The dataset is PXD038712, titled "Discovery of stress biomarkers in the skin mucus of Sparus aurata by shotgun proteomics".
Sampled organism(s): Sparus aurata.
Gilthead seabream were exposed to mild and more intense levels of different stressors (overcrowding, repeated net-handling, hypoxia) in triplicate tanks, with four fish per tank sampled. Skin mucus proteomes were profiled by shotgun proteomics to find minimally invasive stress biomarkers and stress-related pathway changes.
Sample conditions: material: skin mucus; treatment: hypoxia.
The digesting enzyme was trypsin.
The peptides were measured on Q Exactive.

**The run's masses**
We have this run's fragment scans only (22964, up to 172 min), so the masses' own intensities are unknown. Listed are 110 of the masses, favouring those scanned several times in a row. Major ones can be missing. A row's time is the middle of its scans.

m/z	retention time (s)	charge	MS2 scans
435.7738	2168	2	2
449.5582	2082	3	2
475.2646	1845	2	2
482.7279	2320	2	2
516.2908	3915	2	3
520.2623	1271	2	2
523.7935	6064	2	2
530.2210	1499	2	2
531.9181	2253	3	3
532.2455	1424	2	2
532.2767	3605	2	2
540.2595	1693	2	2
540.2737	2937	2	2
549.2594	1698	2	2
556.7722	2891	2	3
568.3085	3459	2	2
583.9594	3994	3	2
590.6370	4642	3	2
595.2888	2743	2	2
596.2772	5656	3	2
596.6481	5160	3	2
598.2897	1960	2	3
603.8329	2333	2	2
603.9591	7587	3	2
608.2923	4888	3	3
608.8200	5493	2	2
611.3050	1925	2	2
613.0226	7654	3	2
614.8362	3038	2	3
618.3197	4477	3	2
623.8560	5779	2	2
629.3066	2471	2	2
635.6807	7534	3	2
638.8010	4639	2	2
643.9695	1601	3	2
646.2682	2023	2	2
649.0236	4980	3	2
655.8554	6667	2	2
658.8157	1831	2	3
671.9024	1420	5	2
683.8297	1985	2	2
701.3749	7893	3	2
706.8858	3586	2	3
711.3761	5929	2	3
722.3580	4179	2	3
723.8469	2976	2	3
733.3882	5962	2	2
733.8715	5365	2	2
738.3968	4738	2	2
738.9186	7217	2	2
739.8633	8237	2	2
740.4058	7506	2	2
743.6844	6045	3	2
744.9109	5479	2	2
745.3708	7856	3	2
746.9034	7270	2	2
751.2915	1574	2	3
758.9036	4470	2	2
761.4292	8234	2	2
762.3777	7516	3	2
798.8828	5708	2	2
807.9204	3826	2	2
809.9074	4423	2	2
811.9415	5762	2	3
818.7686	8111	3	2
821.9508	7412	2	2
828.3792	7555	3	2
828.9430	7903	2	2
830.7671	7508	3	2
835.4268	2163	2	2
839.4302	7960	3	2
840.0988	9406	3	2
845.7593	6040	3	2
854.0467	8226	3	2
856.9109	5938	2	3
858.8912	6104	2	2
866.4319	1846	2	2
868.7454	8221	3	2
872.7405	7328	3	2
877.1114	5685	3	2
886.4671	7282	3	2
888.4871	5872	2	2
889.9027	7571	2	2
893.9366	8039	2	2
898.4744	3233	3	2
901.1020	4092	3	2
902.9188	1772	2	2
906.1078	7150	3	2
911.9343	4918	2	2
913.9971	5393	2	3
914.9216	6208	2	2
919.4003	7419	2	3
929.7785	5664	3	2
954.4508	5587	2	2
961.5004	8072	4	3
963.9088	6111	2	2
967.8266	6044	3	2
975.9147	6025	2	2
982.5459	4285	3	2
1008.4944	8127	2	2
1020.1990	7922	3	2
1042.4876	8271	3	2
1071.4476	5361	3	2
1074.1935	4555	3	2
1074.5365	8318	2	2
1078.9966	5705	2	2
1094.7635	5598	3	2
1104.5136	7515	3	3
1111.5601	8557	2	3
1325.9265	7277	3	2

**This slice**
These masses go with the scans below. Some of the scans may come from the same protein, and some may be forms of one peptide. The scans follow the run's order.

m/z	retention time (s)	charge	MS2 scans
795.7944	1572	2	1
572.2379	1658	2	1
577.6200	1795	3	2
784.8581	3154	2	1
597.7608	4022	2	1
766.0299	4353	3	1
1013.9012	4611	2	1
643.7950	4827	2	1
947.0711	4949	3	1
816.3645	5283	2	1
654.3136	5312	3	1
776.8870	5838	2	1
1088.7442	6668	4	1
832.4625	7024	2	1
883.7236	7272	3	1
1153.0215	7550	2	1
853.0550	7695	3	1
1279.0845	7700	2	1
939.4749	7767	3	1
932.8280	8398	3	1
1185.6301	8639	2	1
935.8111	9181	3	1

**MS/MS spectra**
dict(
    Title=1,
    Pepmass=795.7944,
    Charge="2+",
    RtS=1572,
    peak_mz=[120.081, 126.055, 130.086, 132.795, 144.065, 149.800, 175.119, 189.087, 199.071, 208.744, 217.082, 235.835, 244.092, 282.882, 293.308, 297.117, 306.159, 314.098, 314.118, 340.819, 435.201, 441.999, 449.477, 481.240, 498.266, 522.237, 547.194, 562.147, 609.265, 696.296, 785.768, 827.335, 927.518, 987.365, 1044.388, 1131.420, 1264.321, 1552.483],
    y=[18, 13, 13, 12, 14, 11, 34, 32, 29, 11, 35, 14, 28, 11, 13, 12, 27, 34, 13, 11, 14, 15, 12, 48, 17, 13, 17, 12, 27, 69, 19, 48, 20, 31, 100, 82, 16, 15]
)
Fragment ions: {"y1": 175.12, "y2": 306.16, "y3": 435.20, "y4": 522.24, "y5": 609.27, "y6": 696.30, "y7": 827.34, "y8": 987.37, "y9": 1044.39, "y10": 1131.42, "b2": 217.08, "b5": 547.19, "b2-H2O": 199.07, "b3-H2O": 314.10, "a2": 189.09, "int DQ": 244.09}
Matches:
1. DTDQSGC(cam)MSSSEMR [almost certain, 99%]

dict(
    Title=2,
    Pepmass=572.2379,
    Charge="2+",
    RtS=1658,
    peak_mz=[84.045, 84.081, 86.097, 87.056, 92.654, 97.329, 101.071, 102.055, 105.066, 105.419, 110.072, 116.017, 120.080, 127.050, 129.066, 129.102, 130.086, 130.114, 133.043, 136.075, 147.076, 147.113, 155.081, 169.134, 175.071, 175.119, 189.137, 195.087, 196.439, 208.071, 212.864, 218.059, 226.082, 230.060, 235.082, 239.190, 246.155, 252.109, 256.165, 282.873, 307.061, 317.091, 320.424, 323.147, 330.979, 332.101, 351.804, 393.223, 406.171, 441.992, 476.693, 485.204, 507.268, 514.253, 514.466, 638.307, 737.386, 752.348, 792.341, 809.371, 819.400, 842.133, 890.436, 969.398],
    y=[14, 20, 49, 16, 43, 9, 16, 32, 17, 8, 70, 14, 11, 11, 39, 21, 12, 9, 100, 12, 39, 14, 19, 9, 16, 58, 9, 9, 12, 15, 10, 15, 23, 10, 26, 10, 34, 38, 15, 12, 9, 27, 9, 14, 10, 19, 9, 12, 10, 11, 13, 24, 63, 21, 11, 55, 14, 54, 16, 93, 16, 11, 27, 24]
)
Fragment ions: {"y1": 175.12, "y2": 246.16, "y3": 393.22, "y4": 507.27, "y5": 638.31, "y6": 752.35, "y7": 809.37, "y8": 969.40, "y8^2": 485.20, "b2": 175.07, "y7-NH3": 792.34, "y8-NH3^2": 476.69, "b3-H2O": 317.09, "a2": 147.08, "int C(cam)GN": 332.10, "imm(N)": 87.06, "imm(F)": 120.08, "imm(C(cam))": 133.04}
Matches:
1. SSC(cam)GNMNFAR [almost certain, 99%]

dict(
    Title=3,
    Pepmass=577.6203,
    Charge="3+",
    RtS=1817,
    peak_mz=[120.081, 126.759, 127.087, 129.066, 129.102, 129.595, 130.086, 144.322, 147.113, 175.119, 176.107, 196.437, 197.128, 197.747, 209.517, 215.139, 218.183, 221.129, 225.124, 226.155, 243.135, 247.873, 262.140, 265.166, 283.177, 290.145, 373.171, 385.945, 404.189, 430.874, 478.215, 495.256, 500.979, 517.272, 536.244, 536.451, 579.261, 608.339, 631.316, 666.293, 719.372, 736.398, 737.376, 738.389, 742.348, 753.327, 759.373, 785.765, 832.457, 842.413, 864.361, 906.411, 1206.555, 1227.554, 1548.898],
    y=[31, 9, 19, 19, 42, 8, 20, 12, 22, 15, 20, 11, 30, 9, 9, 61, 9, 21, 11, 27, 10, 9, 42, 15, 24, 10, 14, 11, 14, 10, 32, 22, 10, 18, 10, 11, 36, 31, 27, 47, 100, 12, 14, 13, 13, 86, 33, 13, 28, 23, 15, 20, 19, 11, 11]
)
Fragment ions: no ion series assigned
Matches: no confident match

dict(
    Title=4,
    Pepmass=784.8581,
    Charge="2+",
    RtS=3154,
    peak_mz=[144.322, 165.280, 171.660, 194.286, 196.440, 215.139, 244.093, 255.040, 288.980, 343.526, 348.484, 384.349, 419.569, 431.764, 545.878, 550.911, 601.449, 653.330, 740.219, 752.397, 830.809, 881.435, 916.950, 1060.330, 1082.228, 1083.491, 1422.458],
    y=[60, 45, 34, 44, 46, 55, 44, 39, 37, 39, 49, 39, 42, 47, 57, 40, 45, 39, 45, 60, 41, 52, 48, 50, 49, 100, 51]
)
Fragment ions: {"y5": 653.33, "y6": 752.40, "y7": 881.44, "y9": 1083.49, "a2": 215.14}
Matches:
1. EINESDEVEVYSR [highly likely, 90%]

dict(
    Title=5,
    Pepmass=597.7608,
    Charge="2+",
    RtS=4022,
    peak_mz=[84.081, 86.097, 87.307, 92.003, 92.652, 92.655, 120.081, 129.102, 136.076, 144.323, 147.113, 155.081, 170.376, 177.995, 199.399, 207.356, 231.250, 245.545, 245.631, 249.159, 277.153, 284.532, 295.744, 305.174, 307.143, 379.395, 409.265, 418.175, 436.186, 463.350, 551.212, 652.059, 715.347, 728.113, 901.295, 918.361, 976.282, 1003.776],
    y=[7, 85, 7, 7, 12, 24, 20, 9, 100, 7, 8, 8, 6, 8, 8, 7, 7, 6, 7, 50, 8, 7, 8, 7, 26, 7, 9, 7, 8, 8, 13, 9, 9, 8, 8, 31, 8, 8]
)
Fragment ions: {"y1": 147.11, "y2": 307.14, "y3": 436.19, "y4": 551.21, "y7": 918.36, "b2": 277.15, "y1-H2O": 129.10, "y3-H2O": 418.18, "a2": 249.16, "imm(K-NH3)": 84.08, "imm(L/I)": 86.10, "imm(F)": 120.08, "imm(Y)": 136.08}
Matches:
1. IYGFYDEC(cam)K [almost certain, 99%]

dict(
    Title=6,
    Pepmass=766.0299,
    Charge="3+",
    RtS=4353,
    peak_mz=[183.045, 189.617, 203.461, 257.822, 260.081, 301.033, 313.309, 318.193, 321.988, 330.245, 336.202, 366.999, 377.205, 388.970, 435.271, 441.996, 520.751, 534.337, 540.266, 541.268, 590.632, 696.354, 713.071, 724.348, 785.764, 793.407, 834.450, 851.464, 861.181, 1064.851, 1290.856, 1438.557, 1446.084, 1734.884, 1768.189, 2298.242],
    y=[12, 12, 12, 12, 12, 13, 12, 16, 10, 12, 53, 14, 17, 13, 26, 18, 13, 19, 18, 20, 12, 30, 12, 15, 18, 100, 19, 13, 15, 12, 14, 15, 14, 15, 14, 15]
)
Fragment ions: {"y3": 377.21, "y4": 540.27, "y6": 696.35, "y7": 793.41, "b3": 336.20, "b4": 435.27, "b5": 534.34, "b6^2": 318.19, "b8": 851.46}
Matches:
1. VVHVVTSEMDNYEPGVYTEK [highly likely, 90%]

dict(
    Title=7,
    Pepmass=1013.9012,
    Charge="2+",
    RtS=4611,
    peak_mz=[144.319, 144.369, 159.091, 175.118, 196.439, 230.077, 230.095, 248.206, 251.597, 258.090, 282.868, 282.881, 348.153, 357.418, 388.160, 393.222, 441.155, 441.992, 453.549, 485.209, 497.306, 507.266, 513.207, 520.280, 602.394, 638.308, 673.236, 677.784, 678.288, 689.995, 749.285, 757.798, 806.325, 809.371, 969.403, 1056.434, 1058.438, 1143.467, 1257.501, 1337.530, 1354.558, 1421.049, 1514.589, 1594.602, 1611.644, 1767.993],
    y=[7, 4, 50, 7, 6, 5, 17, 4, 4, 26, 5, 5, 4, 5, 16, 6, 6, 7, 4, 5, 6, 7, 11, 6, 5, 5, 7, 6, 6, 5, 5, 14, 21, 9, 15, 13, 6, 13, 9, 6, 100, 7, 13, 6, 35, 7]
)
Compared with scan 2, this peptide measures about 883.33 Da heavier. Recurring here: that scan's y1, y3, y4, y5, y7 and y8.
Fragment ions: {"y1": 175.12, "y3": 393.22, "y4": 507.27, "y5": 638.31, "y7": 809.37, "y8": 969.40, "y9": 1056.43, "y10": 1143.47, "y11": 1257.50, "y12": 1354.56, "y12^2": 677.78, "y13": 1514.59, "y13^2": 757.80, "y14": 1611.64, "y14^2": 806.33, "b3": 230.08, "b5": 513.21, "b6": 673.24, "y12-NH3": 1337.53, "y13-NH3^2": 749.29, "y14-NH3": 1594.60, "int PC(cam)-CO": 230.10, "int PC(cam)": 258.09, "imm(W)": 159.09, "y12^2 iso1": 678.29}
Matches:
1. GGDWPC(cam)PNSSC(cam)GNMNFAR [almost certain, 99%]

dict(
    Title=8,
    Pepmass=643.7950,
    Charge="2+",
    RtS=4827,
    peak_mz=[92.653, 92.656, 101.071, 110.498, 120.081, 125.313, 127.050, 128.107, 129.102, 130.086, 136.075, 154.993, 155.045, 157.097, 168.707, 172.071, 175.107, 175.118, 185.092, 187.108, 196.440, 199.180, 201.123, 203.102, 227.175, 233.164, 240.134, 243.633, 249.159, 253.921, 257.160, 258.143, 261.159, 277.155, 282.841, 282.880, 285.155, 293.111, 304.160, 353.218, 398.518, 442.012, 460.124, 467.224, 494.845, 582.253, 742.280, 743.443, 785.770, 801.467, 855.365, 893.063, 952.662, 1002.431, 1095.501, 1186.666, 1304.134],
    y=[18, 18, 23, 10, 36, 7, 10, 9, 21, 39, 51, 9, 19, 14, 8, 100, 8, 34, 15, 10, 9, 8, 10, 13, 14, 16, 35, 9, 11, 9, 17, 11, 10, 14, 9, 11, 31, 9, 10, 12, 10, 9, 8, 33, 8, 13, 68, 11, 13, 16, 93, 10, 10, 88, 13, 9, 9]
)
Fragment ions: {"y1": 175.12, "y2": 304.16, "y3": 467.22, "y4": 582.25, "y5": 742.28, "y6": 855.37, "y7": 1002.43, "b2": 172.07, "b3": 285.16, "b2-NH3": 155.05, "a3": 257.16, "int IF-CO": 233.16, "int IF": 261.16, "int YE": 293.11, "imm(F)": 120.08, "imm(Y)": 136.08}
Matches:
1. GNIFLC(cam)DYER [almost certain, 99%]

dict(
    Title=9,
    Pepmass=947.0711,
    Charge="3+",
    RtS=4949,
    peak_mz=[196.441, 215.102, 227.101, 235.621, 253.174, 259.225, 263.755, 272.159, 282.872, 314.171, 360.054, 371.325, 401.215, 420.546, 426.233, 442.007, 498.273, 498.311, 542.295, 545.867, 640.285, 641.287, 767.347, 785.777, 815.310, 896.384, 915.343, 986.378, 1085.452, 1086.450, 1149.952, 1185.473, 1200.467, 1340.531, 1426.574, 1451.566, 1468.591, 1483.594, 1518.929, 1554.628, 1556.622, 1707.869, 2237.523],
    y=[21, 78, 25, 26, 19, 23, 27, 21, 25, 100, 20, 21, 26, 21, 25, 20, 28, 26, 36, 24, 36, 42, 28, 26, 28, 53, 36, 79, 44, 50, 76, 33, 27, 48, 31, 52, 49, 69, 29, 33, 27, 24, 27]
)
Fragment ions: {"y5": 640.29, "y7": 915.34, "y8": 986.38, "y9": 1085.45, "y10": 1200.47, "y12": 1426.57, "y13": 1483.59, "y14": 1554.63, "b3": 272.16, "b6": 542.30, "y9 iso1": 1086.45}
Matches:
1. TGLQAAPADHC(cam)YAGPEDVAC(cam)DFC(cam)TGR [highly likely, 85%]
2. other [less likely, 15%]

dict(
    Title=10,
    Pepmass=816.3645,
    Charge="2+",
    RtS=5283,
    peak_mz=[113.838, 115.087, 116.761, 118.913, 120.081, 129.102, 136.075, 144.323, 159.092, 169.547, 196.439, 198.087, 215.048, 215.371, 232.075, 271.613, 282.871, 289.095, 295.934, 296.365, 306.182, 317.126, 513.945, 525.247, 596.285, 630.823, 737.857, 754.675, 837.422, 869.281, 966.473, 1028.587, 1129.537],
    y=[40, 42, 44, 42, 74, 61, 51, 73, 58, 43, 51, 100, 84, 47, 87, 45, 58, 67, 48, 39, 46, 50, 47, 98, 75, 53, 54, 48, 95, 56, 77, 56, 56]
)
Fragment ions: {"y4": 525.25, "y5": 596.29, "y7": 837.42, "y8": 966.47, "y9": 1129.54, "b2": 232.08, "b3": 289.10, "y1-H2O": 129.10, "int C(cam)GV": 317.13, "imm(F)": 120.08, "imm(Y)": 136.08}
Matches:
1. AC(cam)GVDYELQAFC(cam)AK [almost certain, 99%]

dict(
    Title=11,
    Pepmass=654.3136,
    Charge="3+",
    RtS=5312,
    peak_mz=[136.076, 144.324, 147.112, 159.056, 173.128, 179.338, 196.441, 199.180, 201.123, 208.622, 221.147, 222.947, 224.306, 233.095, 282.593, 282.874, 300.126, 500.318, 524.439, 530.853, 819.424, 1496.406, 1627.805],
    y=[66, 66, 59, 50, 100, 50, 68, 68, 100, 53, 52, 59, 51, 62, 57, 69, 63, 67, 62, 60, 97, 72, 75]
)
Fragment ions: no ion series assigned
Matches: no reliable match

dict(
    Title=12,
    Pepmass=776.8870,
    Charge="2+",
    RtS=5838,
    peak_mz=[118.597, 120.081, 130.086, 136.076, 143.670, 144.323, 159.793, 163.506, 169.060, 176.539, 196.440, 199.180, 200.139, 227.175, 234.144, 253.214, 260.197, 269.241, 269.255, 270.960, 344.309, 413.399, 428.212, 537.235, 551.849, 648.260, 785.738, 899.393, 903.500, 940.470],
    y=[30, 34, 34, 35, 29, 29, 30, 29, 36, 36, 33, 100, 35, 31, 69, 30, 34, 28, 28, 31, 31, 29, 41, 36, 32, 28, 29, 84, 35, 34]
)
Fragment ions: {"y2": 234.14, "y5": 537.24, "y8": 899.39, "b2": 227.18, "y1-NH3": 130.09, "y6-NH3": 648.26, "a2": 199.18, "int IAEN": 428.21, "imm(F)": 120.08}
Matches:
1. LIAENIFSQGMDSK [highly likely, 90%]

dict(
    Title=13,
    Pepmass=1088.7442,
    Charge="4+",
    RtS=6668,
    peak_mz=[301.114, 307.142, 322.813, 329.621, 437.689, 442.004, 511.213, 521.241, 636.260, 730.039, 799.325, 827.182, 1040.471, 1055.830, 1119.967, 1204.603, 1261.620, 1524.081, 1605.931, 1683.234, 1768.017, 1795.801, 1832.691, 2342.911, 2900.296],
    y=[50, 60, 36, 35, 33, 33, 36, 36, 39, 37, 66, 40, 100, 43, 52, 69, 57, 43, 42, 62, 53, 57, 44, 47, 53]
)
Fragment ions: {"y2": 307.14, "y4": 521.24, "y5": 636.26, "y6": 799.33, "y8": 1040.47, "y16": 1795.80, "y30^2": 1683.23, "b3": 301.11, "b5-NH3": 511.21}
Matches:
1. ENGLNAGLAFPTGC(cam)SLNHC(cam)AAHYTPNAGDTTVLQYDDVC(cam)K [about even, 60%]
2. other [about even, 40%]

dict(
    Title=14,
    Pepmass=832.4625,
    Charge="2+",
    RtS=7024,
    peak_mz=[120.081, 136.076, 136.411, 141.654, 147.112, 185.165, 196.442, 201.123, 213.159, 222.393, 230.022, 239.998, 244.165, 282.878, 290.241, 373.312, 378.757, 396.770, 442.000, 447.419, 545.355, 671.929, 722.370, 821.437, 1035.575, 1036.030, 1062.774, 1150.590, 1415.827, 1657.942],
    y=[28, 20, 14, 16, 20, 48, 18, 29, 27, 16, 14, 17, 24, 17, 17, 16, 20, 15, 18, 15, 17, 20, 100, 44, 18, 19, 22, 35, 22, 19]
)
Fragment ions: {"y1": 147.11, "y6": 722.37, "y7": 821.44, "y9": 1035.58, "y10": 1150.59, "b2": 213.16, "a2": 185.17, "int VT": 201.12, "imm(F)": 120.08}
Matches:
1. LVTSLDTIVPFETTK [highly likely, 90%]

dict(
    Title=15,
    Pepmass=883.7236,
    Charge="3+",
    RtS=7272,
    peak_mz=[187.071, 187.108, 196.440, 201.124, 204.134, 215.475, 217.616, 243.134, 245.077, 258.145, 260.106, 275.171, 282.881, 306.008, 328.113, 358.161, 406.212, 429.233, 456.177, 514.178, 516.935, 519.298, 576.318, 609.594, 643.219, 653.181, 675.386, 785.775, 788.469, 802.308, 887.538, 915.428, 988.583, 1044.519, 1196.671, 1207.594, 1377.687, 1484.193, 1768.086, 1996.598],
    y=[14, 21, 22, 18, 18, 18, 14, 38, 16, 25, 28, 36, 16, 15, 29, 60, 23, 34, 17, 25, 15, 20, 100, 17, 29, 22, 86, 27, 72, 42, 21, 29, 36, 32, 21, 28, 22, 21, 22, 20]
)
Fragment ions: {"y2": 275.17, "y3": 406.21, "y4": 519.30, "y5": 576.32, "y6": 675.39, "y7": 788.47, "y8": 887.54, "y9": 988.58, "b2": 243.13, "b3": 358.16, "b7": 802.31, "y2-NH3": 258.15, "y17-H2O^2": 915.43, "int GE": 187.07, "int TV": 201.12, "int ED": 245.08, "int MQ": 260.11, "int DDP": 328.11, "int PDDGE": 514.18, "int PDDGEE": 643.22}
Matches:
1. LEDVDDDPDDGEEGC(cam)TVIVGLMQK [highly likely, 90%]

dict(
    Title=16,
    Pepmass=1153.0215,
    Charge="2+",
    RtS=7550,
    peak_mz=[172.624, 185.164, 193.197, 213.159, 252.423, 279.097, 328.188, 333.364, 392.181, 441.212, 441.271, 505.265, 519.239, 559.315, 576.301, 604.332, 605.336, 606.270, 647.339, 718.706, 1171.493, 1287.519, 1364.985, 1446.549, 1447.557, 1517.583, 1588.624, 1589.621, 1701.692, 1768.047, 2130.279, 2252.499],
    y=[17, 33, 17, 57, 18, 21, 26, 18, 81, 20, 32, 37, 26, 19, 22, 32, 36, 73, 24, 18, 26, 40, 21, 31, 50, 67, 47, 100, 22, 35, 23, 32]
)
Fragment ions: {"y4": 519.24, "y5": 606.27, "y9": 1171.49, "y11": 1446.55, "y12": 1517.58, "y13": 1588.62, "y14": 1701.69, "b2": 213.16, "b4": 441.27, "b5": 604.33, "a2": 185.16, "int VLD": 328.19, "int LDY": 392.18, "int LDYL": 505.27, "y11 iso1": 1447.56}
Matches:
1. LVLDYLAAC(cam)DEC(cam)YISDQEK [almost certain, 99%]

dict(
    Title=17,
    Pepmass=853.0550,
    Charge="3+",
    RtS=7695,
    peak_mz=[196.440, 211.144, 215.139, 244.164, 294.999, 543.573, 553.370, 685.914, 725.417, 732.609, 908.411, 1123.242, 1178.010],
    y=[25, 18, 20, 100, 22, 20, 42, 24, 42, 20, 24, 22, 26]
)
Fragment ions: {"y2": 244.16, "y5": 553.37, "y7": 725.42, "b10": 908.41, "int PI": 211.14}
Matches:
1. GGSGSTYNLALEEDC(cam)MFGDPIVPK [about even, 60%]
2. other [about even, 40%]

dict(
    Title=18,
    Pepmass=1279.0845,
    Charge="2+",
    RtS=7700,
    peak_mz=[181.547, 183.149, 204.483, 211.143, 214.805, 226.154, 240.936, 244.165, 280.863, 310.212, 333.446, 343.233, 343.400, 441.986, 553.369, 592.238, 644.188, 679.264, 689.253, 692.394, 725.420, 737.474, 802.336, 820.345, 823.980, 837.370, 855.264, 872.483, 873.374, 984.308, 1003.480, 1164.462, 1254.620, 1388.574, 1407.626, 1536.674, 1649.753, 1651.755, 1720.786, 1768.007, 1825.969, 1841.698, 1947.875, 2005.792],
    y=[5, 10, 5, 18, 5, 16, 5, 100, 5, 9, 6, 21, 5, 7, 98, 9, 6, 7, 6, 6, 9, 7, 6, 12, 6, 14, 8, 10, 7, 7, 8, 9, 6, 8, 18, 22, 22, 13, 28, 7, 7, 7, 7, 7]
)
Fragment ions: {"y2": 244.17, "y3": 343.23, "y5": 553.37, "y7": 725.42, "y8": 872.48, "y12": 1407.63, "y13": 1536.67, "y14": 1649.75, "y15": 1720.79, "b9": 837.37, "y2-H2O": 226.15, "b7-H2O": 592.24, "b9-NH3": 820.35, "b11-H2O": 1003.48, "int PI-CO": 183.15, "int PI": 211.14, "int PIV": 310.21}
Matches:
1. GGSGSTYNLALEEDC(cam)MFGDPIVPK [highly likely, 90%]

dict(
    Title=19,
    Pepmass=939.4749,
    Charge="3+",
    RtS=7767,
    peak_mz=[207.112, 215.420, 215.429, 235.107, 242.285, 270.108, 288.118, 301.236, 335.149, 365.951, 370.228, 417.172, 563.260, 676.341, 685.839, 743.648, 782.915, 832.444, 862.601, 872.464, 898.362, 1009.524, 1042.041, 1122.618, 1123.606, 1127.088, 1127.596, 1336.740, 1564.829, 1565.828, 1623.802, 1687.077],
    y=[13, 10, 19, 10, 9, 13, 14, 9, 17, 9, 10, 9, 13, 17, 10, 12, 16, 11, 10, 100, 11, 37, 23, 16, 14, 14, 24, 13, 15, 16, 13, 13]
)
Fragment ions: {"y2": 335.15, "y4": 563.26, "y5": 676.34, "y7": 872.46, "y8": 1009.52, "y9": 1122.62, "y11": 1336.74, "y13": 1564.83, "y13^2": 782.92, "y14^2": 832.44, "y18^2": 1042.04, "y20^2": 1127.09, "b3": 288.12, "b3-H2O": 270.11, "int SF-CO": 207.11, "int SF": 235.11, "y20^2 iso1": 1127.60, "y13 iso1": 1565.83}
Matches:
1. EASFEGISGFQVNNTLLHPVIVEC(cam)R [almost certain, 99%]

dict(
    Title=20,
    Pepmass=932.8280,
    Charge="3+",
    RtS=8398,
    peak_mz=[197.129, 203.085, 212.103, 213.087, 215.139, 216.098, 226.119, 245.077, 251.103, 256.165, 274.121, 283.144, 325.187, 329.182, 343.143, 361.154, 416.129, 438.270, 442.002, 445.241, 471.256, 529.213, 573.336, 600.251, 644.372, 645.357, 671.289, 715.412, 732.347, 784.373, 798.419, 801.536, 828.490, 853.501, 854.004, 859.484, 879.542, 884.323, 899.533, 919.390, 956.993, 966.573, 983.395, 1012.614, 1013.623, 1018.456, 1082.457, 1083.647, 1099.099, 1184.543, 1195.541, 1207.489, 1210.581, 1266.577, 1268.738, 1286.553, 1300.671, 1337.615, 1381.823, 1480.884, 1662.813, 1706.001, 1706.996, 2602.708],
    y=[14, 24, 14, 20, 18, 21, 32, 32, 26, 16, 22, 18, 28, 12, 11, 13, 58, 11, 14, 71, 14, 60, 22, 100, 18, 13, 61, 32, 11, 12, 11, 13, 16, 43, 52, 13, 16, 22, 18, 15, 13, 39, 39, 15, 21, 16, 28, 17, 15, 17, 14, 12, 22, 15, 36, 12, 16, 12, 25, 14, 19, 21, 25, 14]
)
Fragment ions: {"y4": 445.24, "y5": 573.34, "y6": 644.37, "y7": 715.41, "y8": 828.49, "y9": 899.53, "y10": 1012.61, "y11": 1083.65, "y13": 1268.74, "y14": 1381.82, "y15": 1480.88, "y17": 1706.00, "y17^2": 853.50, "b2": 203.09, "b3": 274.12, "b4": 361.15, "b4-H2O": 343.14, "int AAL": 256.17, "int PQV": 325.19, "int SQL": 329.18, "int PQVI": 438.27, "y17^2 iso1": 854.00, "y17 iso1": 1707.00}
Matches:
1. MAASQLESLC(cam)PQVINAALALAAKPNSK [almost certain, 99%]

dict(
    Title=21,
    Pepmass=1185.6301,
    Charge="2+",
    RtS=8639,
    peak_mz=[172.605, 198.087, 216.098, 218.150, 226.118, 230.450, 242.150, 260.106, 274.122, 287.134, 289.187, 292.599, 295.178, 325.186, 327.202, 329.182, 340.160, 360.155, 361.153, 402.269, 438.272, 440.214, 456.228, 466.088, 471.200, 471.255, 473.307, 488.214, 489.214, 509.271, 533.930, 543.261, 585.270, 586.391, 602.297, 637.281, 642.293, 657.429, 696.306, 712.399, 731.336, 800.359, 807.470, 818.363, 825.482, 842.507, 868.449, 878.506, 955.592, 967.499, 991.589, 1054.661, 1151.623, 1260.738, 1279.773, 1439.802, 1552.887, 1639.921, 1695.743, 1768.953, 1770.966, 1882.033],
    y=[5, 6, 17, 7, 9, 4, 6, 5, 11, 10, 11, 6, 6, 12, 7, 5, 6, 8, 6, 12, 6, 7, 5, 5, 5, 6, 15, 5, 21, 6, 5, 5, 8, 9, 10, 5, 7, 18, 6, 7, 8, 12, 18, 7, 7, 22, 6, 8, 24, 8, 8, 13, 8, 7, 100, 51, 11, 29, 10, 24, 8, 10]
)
Against scan 20, the neutral mass is about 426.22 Da lighter. Recurring here: that scan's b3 and b4. Moved by the same mass: scan 20's y6 to 218.15 (y2 here), y7 to 289.19 (y3 here), y8 to 402.27 (y4 here), y9 to 473.31 (y5 here), y10 to 586.39 (y6 here).
Fragment ions: {"y2": 218.15, "y3": 289.19, "y4": 402.27, "y5": 473.31, "y6": 586.39, "y7": 657.43, "y9": 842.51, "y10": 955.59, "y11": 1054.66, "y13": 1279.77, "y14": 1439.80, "y15": 1552.89, "y16": 1639.92, "y17": 1768.95, "y18": 1882.03, "b3": 274.12, "b4": 361.15, "b5": 489.21, "b6": 602.30, "b7": 731.34, "b8": 818.36, "y9-NH3": 825.48, "b5-H2O": 471.20, "b6-NH3": 585.27, "b8-H2O": 800.36, "int SQ-H2O": 198.09, "int SQ": 216.10, "int PQ": 226.12, "int QL": 242.15, "int ASQ": 287.13, "int PQV": 325.19, "int VIN": 327.20, "int SQL": 329.18, "int PQVI": 438.27}
Matches:
1. MAASQLESLC(cam)PQVINAALALAAK [almost certain, 99%]

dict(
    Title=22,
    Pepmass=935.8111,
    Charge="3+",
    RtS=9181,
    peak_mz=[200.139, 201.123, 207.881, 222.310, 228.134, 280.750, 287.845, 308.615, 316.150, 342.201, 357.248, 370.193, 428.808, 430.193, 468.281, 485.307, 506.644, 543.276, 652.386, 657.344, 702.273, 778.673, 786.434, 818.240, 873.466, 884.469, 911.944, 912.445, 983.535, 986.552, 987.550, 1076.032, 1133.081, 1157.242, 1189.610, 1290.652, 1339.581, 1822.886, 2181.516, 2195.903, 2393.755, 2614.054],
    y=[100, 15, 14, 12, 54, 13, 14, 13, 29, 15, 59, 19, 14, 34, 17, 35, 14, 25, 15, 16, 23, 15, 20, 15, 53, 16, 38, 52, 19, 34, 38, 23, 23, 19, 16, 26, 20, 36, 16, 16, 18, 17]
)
Fragment ions: no ion series assigned
Matches: no reliable match

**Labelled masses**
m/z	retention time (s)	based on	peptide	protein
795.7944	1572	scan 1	DTDQSGC(cam)MSSSEMR	Calpain-2 catalytic subunit (A0A671YMV5)
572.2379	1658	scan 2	SSC(cam)GNMNFAR	taf15
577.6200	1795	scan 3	unassigned	-
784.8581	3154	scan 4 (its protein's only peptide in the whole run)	EINESDEVEVYSR	FMR1 (rests on one peptide)
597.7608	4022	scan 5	IYGFYDEC(cam)K	ppp1caa
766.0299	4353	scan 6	VVHVVTSEMDNYEPGVYTEK	ctnna1
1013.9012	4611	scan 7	GGDWPC(cam)PNSSC(cam)GNMNFAR	taf15
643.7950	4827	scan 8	GNIFLC(cam)DYER	Uncharacterized protein (A0A671WVG5)
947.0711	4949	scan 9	TGLQAAPADHC(cam)YAGPEDVAC(cam)DFC(cam)TGR	Tripartite motif-containing protein 16-like (A0A671UNE3)
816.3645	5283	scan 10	AC(cam)GVDYELQAFC(cam)AK	ARRB2
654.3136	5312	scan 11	unassigned	-
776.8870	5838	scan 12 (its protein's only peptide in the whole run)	LIAENIFSQGMDSK	Torsin (A0A671WDV9) (rests on one peptide)
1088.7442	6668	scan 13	ENGLNAGLAFPTGC(cam)SLNHC(cam)AAHYTPNAGDTTVLQYDDVC(cam)K (uncertain)	METAP2, if the peptide is right
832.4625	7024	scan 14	LVTSLDTIVPFETTK	PCCB
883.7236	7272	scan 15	LEDVDDDPDDGEEGC(cam)TVIVGLMQK	Calpain-2 catalytic subunit (A0A671YMV5)
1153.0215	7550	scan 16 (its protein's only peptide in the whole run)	LVLDYLAAC(cam)DEC(cam)YISDQEK	GARS1 (rests on one peptide)
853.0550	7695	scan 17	GGSGSTYNLALEEDC(cam)MFGDPIVPK (uncertain)	CTSZ, if the peptide is right
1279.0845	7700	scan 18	GGSGSTYNLALEEDC(cam)MFGDPIVPK	CTSZ
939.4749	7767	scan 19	EASFEGISGFQVNNTLLHPVIVEC(cam)R	PEPD
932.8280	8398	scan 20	MAASQLESLC(cam)PQVINAALALAAKPNSK	ctnna1
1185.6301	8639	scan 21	MAASQLESLC(cam)PQVINAALALAAK	ctnna1
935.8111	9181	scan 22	unassigned	-

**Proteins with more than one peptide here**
- Scans 1 and 15: 2 peptides of Calpain-2 catalytic subunit (LOC115597147, A0A671YMV5). These scans cover residues 391-414 and 615-628 of its 700 residues.
- Scans 2 and 7: 2 peptides of TAF15 RNA polymerase II, TATA box binding protein (TBP)-associated factor (taf15, A0A671WAD5). These scans cover residues 325-342 of its 425 residues.
- Scans 6, 20 and 21: 3 peptides of Catenin alpha-1 (ctnna1, A0A671TZE5). These scans cover residues 520-546 and 620-639 of its 975 residues.